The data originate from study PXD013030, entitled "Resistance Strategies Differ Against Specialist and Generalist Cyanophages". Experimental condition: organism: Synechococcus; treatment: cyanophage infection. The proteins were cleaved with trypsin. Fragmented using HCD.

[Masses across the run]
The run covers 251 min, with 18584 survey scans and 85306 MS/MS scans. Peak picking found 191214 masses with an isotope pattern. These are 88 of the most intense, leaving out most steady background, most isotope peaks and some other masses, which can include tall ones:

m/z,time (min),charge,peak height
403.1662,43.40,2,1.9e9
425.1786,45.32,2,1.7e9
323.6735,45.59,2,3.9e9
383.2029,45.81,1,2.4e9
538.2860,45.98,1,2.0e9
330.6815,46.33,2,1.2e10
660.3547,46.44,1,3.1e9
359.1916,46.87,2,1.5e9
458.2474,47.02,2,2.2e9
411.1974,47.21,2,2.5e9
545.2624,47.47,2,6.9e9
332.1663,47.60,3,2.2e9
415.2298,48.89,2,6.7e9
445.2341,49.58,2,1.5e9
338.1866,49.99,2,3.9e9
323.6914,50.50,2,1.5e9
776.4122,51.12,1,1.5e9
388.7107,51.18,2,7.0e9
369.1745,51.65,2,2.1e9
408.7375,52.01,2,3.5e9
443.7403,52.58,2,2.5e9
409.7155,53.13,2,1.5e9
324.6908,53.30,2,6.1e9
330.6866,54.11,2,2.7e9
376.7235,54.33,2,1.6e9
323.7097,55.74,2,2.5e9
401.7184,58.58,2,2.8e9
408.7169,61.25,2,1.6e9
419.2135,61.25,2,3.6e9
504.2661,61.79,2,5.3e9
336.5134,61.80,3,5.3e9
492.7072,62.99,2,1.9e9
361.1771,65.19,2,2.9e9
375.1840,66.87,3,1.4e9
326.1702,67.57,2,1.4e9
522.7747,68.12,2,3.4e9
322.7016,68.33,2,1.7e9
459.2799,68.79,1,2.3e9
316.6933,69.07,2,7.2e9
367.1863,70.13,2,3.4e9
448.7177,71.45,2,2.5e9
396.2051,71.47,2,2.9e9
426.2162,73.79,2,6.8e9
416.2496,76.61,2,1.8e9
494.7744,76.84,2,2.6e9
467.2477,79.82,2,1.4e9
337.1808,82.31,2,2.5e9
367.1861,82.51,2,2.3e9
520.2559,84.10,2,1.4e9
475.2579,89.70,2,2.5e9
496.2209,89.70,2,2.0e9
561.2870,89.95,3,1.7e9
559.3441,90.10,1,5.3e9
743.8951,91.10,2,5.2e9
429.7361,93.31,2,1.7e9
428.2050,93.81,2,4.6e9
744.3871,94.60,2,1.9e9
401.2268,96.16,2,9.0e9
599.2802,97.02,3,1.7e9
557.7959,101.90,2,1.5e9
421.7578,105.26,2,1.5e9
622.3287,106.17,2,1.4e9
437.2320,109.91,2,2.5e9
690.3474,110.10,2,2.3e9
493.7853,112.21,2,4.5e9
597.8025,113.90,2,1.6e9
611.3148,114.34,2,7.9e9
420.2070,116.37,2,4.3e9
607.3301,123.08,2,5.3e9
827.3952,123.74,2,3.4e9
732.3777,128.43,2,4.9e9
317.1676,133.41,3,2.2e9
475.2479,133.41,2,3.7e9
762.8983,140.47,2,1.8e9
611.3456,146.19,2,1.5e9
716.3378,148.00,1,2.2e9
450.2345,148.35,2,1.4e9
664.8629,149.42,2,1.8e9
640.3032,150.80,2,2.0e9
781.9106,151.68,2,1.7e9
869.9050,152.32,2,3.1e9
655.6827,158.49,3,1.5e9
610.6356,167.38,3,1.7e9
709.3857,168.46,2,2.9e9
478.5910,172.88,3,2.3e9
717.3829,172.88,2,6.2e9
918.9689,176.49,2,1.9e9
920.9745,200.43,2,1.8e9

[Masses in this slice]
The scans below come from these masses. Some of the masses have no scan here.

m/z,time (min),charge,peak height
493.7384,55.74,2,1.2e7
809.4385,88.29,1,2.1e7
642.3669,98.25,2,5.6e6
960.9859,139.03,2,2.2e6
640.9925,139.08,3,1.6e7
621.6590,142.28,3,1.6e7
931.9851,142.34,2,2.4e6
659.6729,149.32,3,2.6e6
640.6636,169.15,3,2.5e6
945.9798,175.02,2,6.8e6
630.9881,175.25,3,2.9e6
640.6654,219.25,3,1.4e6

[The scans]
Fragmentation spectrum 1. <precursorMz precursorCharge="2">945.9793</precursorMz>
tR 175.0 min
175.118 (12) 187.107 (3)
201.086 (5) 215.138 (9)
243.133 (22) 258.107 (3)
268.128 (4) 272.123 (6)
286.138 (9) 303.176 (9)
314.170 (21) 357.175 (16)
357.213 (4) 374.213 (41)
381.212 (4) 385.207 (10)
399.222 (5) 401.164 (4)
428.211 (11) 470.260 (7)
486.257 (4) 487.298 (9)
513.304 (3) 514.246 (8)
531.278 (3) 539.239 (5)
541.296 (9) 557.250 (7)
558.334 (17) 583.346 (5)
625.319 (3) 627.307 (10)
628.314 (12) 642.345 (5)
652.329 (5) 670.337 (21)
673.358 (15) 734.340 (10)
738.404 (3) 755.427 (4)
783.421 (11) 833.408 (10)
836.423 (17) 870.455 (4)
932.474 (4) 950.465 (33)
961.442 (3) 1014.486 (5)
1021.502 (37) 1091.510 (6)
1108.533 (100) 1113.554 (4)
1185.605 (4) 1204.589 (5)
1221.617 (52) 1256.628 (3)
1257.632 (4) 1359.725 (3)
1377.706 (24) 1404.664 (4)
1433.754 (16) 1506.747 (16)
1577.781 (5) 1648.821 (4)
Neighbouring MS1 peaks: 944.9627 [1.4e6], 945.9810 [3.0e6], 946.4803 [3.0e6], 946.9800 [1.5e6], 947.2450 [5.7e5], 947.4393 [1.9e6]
Best candidate: LEAAEK(fo)LSANYDAIAQR, 90%
Ion assignments: 175.118 [y1], 201.086 [EA internal], 215.138 [a2], 243.133 [b2], 268.128 [EK(fo)-H2O internal], 272.123 [EAA internal], 286.138 [EK(fo) internal], 303.176 [y2], 314.170 [b3], 357.175 [AEK(fo) internal], 357.213 [a4], 374.213 [y3], 381.212 [EK(fo)L-H2O internal], 385.207 [b4], 399.222 [EK(fo)L internal], 401.164 [EAAE internal], 428.211 [AAEK(fo) internal], 470.260 [AEK(fo)L internal], 486.257 [a5], 487.298 [y4], 514.246 [b5], 558.334 [y5], 642.345 [a6], 652.329 [b6-H2O], 670.337 [b6], 673.358 [y6], 755.427 [a7], 783.421 [b7], 836.423 [y7], 870.455 [b8], 950.465 [y8], 1021.502 [y9], 1091.510 [y10-NH3], 1108.533 [y10], 1204.589 [y11-NH3], 1221.617 [y11], 1377.706 [y12], 1404.664 [b13], 1506.747 [y13], 1577.781 [y14], 1648.821 [y15]

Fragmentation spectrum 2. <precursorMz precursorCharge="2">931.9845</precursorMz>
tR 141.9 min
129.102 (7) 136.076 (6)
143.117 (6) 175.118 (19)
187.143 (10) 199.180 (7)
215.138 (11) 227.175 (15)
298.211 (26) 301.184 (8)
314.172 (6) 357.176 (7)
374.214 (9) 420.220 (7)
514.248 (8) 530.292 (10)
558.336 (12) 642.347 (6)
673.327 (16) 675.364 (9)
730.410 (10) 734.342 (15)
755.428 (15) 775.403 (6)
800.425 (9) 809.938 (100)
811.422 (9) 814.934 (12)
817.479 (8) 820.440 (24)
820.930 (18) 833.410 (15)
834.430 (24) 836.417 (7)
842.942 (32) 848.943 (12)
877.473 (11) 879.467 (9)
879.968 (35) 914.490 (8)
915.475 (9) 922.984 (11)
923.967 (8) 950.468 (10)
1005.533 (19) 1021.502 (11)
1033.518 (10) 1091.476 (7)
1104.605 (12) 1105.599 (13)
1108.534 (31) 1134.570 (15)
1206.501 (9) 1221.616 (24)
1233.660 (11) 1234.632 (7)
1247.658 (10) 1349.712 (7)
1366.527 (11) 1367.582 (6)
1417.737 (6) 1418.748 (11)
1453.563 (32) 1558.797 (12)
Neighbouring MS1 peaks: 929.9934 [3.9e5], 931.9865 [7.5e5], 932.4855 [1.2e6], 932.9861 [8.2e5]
Against scan 1, the neutral mass is about 27.99 Da lighter. Shared peaks include that scan's y1, y3, y5, y7, y8, y9, y10 and y11. Shifted by that mass: scan 1's b6 to 642.347, b7 to 755.428, y12 to 1349.712.
Best candidate: LEAAEKLSANYDAIAQR, 99%
Ion assignments: 136.076 [Y immonium], 175.118 [y1], 215.138 [a2], 314.172 [b3], 374.214 [y3], 514.248 [b5], 558.336 [y5], 642.347 [b6], 675.364 [y12++], 755.428 [b7], 775.403 [y14++], 836.417 [y7], 922.984 [p-H2O++], 950.468 [y8], 1021.502 [y9], 1108.534 [y10], 1221.616 [y11], 1349.712 [y12]

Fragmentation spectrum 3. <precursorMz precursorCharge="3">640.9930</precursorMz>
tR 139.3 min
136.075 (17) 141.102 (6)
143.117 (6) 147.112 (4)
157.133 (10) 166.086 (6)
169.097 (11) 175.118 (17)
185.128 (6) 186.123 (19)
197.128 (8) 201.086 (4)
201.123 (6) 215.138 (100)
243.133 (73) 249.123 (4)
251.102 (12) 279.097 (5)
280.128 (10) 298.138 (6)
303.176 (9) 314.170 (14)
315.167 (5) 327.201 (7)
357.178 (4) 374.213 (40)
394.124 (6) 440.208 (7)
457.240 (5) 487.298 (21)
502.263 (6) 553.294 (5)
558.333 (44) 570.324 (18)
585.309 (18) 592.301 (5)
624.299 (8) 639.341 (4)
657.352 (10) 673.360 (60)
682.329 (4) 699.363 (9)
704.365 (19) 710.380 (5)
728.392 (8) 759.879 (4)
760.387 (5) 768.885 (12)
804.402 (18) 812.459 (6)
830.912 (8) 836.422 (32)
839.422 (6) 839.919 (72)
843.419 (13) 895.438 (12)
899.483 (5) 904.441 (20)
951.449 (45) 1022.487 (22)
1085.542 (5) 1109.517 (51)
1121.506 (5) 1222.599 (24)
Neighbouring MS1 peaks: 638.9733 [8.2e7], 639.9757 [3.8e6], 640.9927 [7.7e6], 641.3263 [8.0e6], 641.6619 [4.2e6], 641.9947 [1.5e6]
Relative to scan 2, this peptide measures about 58.00 Da heavier. Recurring here: that scan's b3, y1, y3, y5 and y7. Moved by the same mass, divided by the ion's charge: that scan's y12++ to 704.365, y14++ to 804.402.
Best candidate: LEAAEK(cm)LSANYDAIAQR, 70%; something unlisted, 30%
Ion assignments: 136.075 [Y immonium], 157.133 [AI-CO internal], 175.118 [y1], 185.128 [AI internal], 201.086 [EA internal], 201.123 [LS internal], 215.138 [a2], 243.133 [b2], 251.102 [YD-CO internal], 279.097 [YD internal], 303.176 [y2], 314.170 [b3], 374.213 [y3], 487.298 [y4], 558.333 [y5], 673.360 [y6], 704.365 [y12++], 759.879 [y13-H2O++], 760.387 [y13-H2O++ 13C], 768.885 [y13++], 804.402 [y14++], 830.912 [y15-H2O++], 836.422 [y7], 839.919 [y15++], 895.438 [y16-H2O++], 904.441 [y16++], 1085.542 [b10]

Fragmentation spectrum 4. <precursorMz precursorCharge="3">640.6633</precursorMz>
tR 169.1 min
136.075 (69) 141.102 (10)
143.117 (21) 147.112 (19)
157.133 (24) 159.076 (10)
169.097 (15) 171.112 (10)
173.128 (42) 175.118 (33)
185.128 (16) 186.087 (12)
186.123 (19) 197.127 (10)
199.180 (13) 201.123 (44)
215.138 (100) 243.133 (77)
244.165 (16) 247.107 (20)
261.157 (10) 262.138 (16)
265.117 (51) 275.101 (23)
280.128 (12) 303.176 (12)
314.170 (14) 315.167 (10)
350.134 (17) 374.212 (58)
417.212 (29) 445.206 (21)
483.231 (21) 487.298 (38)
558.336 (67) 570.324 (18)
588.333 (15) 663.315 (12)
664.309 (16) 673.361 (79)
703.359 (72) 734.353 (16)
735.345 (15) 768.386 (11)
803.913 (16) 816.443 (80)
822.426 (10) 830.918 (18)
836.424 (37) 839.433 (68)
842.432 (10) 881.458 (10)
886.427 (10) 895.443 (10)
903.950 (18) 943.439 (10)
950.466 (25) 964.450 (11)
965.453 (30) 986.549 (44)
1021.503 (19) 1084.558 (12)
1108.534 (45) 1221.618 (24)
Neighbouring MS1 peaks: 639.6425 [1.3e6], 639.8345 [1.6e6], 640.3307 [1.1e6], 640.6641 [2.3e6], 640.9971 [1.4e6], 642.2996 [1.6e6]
Against scan 2, the neutral mass is about 57.01 Da heavier. Recurring here: that scan's y1, y3, y5, y7, y8, y9, y10 and y11. Shifted by that mass, divided by the ion's charge: that scan's y14++ to 803.913.
Best candidate: LEAAEK(cam)LSANYDAIAQR, 60%; LEAAE(cam)KLSANYDAIAQR, 15%; something unlisted, 25%
The doubt is over which residue is modified.
Ion assignments for the first candidate: 136.075 [Y immonium], 157.133 [AI-CO internal], 159.076 [SA internal], 173.128 [LS-CO internal], 175.118 [y1], 185.128 [AI internal], 186.087 [AN internal], 201.123 [LS internal], 215.138 [a2], 243.133 [b2], 303.176 [y2], 314.170 [b3], 315.167 [EK(cam) internal], 350.134 [YDA internal], 374.212 [y3], 487.298 [y4], 558.336 [y5], 673.361 [y6], 768.386 [y13++], 803.913 [y14++], 830.918 [y15-NH3++], 836.424 [y7], 839.433 [y15++], 895.443 [y16-NH3++], 903.950 [y16++], 950.466 [y8], 1021.503 [y9], 1084.558 [b10], 1108.534 [y10], 1221.618 [y11]

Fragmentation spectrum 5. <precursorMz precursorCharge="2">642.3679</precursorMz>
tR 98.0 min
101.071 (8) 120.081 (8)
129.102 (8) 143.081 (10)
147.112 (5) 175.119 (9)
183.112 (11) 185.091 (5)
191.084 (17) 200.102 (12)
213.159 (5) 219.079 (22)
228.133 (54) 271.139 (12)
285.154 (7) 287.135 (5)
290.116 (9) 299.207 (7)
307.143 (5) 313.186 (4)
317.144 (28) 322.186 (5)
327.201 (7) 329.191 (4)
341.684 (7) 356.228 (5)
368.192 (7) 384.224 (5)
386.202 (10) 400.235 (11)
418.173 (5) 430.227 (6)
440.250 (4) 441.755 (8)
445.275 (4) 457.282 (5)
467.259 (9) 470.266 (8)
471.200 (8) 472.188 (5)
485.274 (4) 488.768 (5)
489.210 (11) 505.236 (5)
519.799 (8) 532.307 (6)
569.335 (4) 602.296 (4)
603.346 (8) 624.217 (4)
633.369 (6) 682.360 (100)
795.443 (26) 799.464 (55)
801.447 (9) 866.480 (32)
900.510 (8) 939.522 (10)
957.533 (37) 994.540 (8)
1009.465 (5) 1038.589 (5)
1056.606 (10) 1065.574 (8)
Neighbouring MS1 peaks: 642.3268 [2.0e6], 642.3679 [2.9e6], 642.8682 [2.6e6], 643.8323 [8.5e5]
Best candidate: GAVVGTPVASAQVK, 99%
Ion assignments: 101.071 [a2], 129.102 [y1-H2O], 147.112 [y1], 228.133 [b3], 287.135 [SAQ internal], 299.207 [a4], 327.201 [b4], 356.228 [y3-H2O], 384.224 [b5], 386.202 [SAQV internal], 400.235 [y8++], 441.755 [y9-H2O++], 445.275 [y4], 467.259 [b6-H2O], 470.266 [y10-H2O++], 485.274 [b6], 519.799 [y11-H2O++], 532.307 [y5], 569.335 [y12-H2O++], 603.346 [y6], 633.369 [p-H2O++], 799.464 [y8], 900.510 [y9], 939.522 [y10-H2O], 957.533 [y10], 1038.589 [y11-H2O], 1056.606 [y11]

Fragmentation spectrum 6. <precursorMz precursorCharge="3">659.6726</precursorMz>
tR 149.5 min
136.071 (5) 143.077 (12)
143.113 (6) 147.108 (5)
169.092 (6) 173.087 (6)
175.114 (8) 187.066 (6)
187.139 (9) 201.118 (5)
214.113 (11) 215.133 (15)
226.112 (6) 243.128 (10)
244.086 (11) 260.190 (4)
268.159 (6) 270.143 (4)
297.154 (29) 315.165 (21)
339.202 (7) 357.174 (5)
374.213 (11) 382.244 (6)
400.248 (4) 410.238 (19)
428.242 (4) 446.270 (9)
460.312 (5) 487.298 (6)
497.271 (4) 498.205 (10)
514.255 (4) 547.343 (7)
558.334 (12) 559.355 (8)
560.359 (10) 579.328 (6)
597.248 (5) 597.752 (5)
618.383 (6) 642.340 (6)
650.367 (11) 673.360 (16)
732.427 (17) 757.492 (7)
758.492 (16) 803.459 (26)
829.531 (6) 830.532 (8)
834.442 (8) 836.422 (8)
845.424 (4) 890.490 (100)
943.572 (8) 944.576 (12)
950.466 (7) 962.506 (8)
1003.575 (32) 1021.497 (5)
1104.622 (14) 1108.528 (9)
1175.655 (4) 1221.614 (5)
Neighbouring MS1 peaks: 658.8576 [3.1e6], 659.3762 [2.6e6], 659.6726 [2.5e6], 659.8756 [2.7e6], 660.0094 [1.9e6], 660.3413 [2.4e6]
Best candidate: LEAAEK(glut)LSANYDAIAQR, 40%; something unlisted, 60%
Ion assignments: 374.213 [y3], 487.298 [y4], 514.255 [b5], 558.334 [y5], 673.360 [y6], 836.422 [y7], 950.466 [y8], 1021.497 [y9], 1108.528 [y10], 1221.614 [y11]

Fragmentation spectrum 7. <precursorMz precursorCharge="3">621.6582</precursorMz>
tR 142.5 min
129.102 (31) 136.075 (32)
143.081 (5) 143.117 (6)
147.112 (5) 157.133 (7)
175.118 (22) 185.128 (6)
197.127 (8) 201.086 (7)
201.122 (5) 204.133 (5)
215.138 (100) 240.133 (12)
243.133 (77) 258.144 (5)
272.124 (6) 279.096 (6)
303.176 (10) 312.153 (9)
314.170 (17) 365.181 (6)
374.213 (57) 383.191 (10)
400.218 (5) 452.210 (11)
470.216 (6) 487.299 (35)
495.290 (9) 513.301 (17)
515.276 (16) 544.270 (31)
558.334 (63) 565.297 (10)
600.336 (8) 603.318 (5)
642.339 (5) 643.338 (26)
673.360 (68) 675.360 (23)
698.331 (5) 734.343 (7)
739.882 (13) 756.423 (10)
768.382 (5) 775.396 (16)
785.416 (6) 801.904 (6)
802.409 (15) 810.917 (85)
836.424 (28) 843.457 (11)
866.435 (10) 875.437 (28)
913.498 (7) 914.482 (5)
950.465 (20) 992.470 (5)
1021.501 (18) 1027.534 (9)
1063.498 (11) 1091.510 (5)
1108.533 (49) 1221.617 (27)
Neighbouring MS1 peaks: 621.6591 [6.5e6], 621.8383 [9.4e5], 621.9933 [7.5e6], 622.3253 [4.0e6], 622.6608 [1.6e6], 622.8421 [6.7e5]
Same neutral mass as scan 2, in a different charge state. Recurring here: scan 2's y5, y7, y8, y9, y10, y11, y12++ and y14++.
Best candidate: LEAAEKLSANYDAIAQR, 99%
Ion assignments: 136.075 [Y immonium], 143.081 [AA internal], 157.133 [AI-CO internal], 175.118 [y1], 185.128 [AI internal], 201.086 [EA internal], 201.122 [LS internal], 215.138 [a2], 240.133 [EK-H2O internal], 243.133 [b2], 258.144 [EK internal], 272.124 [EAA internal], 279.096 [YD internal], 303.176 [y2], 314.170 [b3], 374.213 [y3], 400.218 [AAEK internal], 487.299 [y4], 558.334 [y5], 642.339 [b6], 673.360 [y6], 675.360 [y12++], 739.882 [y13++], 775.396 [y14++], 802.409 [y15-NH3++], 810.917 [y15++], 836.424 [y7], 866.435 [y16-H2O++], 875.437 [y16++], 913.498 [b9], 950.465 [y8], 1021.501 [y9], 1027.534 [b10], 1091.510 [y10-NH3], 1108.533 [y10], 1221.617 [y11]

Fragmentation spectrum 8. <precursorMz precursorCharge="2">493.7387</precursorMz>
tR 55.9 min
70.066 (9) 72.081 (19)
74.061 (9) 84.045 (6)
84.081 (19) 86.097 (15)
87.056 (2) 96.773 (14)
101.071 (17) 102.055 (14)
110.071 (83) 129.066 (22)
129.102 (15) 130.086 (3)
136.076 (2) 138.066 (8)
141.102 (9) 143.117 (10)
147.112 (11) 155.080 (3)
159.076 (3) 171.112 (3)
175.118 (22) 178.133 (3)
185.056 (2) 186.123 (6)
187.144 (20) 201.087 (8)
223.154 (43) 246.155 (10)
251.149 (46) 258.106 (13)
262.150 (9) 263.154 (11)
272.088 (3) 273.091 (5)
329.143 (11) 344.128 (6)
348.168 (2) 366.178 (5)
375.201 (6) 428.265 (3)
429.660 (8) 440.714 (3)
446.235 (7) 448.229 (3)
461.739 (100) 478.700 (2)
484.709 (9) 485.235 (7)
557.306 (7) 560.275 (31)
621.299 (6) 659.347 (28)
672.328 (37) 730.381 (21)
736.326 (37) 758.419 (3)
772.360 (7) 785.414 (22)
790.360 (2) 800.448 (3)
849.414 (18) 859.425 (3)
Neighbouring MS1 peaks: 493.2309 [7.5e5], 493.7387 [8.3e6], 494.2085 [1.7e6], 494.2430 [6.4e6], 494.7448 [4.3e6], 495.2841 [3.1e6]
Best candidate: HLDEM(ox)VAR, 99%
Ion assignments: 72.081 [V immonium], 84.045 [E-H2O immonium], 86.097 [L/I immonium], 102.055 [E immonium], 110.071 [H immonium], 175.118 [y1], 223.154 [a2], 246.155 [y2], 251.149 [b2], 348.168 [b3-H2O], 366.178 [b3], 461.739 [p-CH4SO++], 557.306 [y5-CH4SO], 621.299 [y5], 672.328 [y6-CH4SO], 736.326 [y6], 785.414 [y7-CH4SO], 849.414 [y7]

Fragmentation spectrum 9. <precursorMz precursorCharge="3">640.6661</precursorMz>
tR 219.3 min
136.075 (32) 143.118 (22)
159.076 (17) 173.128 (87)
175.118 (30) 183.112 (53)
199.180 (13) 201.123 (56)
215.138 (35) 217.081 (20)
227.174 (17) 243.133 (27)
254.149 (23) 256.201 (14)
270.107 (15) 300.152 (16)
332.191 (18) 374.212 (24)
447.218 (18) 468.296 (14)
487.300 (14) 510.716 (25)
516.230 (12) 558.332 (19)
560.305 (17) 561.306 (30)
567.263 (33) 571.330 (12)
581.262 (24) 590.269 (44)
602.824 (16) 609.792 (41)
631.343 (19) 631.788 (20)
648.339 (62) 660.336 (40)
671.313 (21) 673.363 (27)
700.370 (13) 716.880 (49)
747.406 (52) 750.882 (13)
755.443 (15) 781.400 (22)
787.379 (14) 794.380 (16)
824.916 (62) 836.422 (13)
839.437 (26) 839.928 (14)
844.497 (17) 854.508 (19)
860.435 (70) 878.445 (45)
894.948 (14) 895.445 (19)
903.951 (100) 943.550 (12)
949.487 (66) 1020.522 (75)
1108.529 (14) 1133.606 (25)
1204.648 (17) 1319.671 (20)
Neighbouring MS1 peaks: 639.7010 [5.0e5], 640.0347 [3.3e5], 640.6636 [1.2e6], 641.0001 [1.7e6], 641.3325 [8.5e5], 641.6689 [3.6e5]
Compared with scan 2, the neutral mass is about 57.02 Da heavier. The peaks in common include that scan's y1, y3, y5, y7 and y10.
Best candidate: LEAAEK(cam)LSANYDAIAQR, 55%; LEAAE(cam)KLSANYDAIAQR, 15%; something unlisted, 30%
The doubt is over which residue is modified.
Ion assignments for the first candidate: 136.075 [Y immonium], 175.118 [y1], 215.138 [a2], 243.133 [b2], 300.152 [DAI internal], 374.212 [y3], 487.300 [y4], 558.332 [y5], 673.363 [y6], 836.422 [y7], 839.437 [y15++], 894.948 [y16-H2O++], 895.445 [y16-NH3++], 903.951 [y16++], 1108.529 [y10]

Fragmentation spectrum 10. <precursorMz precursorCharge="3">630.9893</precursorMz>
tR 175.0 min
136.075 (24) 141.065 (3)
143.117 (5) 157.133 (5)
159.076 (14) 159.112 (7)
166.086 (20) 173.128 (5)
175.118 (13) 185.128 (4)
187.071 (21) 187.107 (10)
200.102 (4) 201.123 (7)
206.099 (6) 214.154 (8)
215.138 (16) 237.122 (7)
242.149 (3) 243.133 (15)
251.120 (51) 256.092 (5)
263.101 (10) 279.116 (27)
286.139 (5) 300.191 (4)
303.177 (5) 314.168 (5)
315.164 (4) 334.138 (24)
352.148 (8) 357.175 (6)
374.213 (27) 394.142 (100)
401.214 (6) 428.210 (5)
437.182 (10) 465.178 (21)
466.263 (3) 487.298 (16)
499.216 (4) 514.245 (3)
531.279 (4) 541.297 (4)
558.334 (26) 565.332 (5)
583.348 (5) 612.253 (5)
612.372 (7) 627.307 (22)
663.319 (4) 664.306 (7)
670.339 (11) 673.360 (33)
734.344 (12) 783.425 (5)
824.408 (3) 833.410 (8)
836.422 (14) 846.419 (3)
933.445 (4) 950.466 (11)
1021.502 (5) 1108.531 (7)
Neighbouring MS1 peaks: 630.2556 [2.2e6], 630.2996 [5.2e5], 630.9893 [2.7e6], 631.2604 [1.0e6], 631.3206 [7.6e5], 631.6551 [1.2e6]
The same neutral mass as scan 1, at another charge and at about the same time. Shared peaks include scan 1's y3, y4, y5, y6, y7, y8, y9 and y10.
Best candidate: LEAAEK(fo)LSANYDAIAQR, 90%
Ion assignments: 136.075 [Y immonium], 175.118 [y1], 215.138 [a2], 243.133 [b2], 303.177 [y2], 314.168 [b3], 357.175 [AEK(fo) internal], 374.213 [y3], 428.210 [AAEK(fo) internal], 487.298 [y4], 514.245 [b5], 558.334 [y5], 670.339 [b6], 673.360 [y6], 783.425 [b7], 836.422 [y7], 933.445 [y8-NH3], 950.466 [y8], 1021.502 [y9], 1108.531 [y10]

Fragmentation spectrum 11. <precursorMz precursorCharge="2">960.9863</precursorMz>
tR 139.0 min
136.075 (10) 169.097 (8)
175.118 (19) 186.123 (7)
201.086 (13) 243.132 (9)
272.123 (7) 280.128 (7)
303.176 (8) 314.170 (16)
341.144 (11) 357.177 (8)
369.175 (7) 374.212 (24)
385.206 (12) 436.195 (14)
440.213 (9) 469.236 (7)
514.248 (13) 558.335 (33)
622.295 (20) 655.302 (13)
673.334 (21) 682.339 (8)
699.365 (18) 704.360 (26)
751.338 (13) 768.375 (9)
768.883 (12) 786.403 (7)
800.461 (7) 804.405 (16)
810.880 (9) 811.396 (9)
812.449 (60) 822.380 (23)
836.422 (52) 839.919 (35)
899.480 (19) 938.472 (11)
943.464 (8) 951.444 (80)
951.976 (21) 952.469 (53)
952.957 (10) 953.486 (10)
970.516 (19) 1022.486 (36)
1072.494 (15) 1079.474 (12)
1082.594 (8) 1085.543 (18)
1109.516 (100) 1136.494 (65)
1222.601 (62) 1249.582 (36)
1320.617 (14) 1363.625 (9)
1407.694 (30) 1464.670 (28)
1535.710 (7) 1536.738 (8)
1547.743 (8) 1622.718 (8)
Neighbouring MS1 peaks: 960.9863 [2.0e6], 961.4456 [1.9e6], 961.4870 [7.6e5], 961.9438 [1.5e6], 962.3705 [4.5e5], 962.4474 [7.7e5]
Relative to scan 2, this peptide measures about 58.00 Da heavier. Recurring here: that scan's b3, b5, y1, y3, y5 and y7. Shifted by that mass, divided by the ion's charge: that scan's y12++ to 704.360, y14++ to 804.405.
Best candidate: LEAAEK(cm)LSANYDAIAQR, 75%; something unlisted, 25%
Ion assignments: 136.075 [Y immonium], 175.118 [y1], 243.132 [b2], 272.123 [EAA internal], 303.176 [y2], 314.170 [b3], 374.212 [y3], 385.206 [b4], 514.248 [b5], 558.335 [y5], 682.339 [b6-H2O], 704.360 [y12++], 768.883 [y13++], 804.405 [y14++], 836.422 [y7], 839.919 [y15++], 951.976 [p-H2O++], 952.469 [p-NH3++], 953.486 [b9-H2O], 1085.543 [b10], 1363.625 [b12], 1547.743 [b14]

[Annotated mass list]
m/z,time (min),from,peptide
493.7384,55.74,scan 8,HLDEM(ox)VAR
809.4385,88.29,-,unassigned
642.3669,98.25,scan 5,GAVVGTPVASAQVK
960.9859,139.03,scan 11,LEAAEK(cm)LSANYDAIAQR (uncertain)
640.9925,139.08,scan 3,LEAAEK(cm)LSANYDAIAQR (uncertain)
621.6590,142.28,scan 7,LEAAEKLSANYDAIAQR
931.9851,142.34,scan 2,LEAAEKLSANYDAIAQR
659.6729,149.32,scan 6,LEAAEK(glut)LSANYDAIAQR (only a guess)
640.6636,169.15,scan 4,LEAAEK(cam)LSANYDAIAQR (uncertain)
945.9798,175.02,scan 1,LEAAEK(fo)LSANYDAIAQR
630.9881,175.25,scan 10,LEAAEK(fo)LSANYDAIAQR
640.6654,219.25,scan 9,LEAAEK(cam)LSANYDAIAQR (uncertain)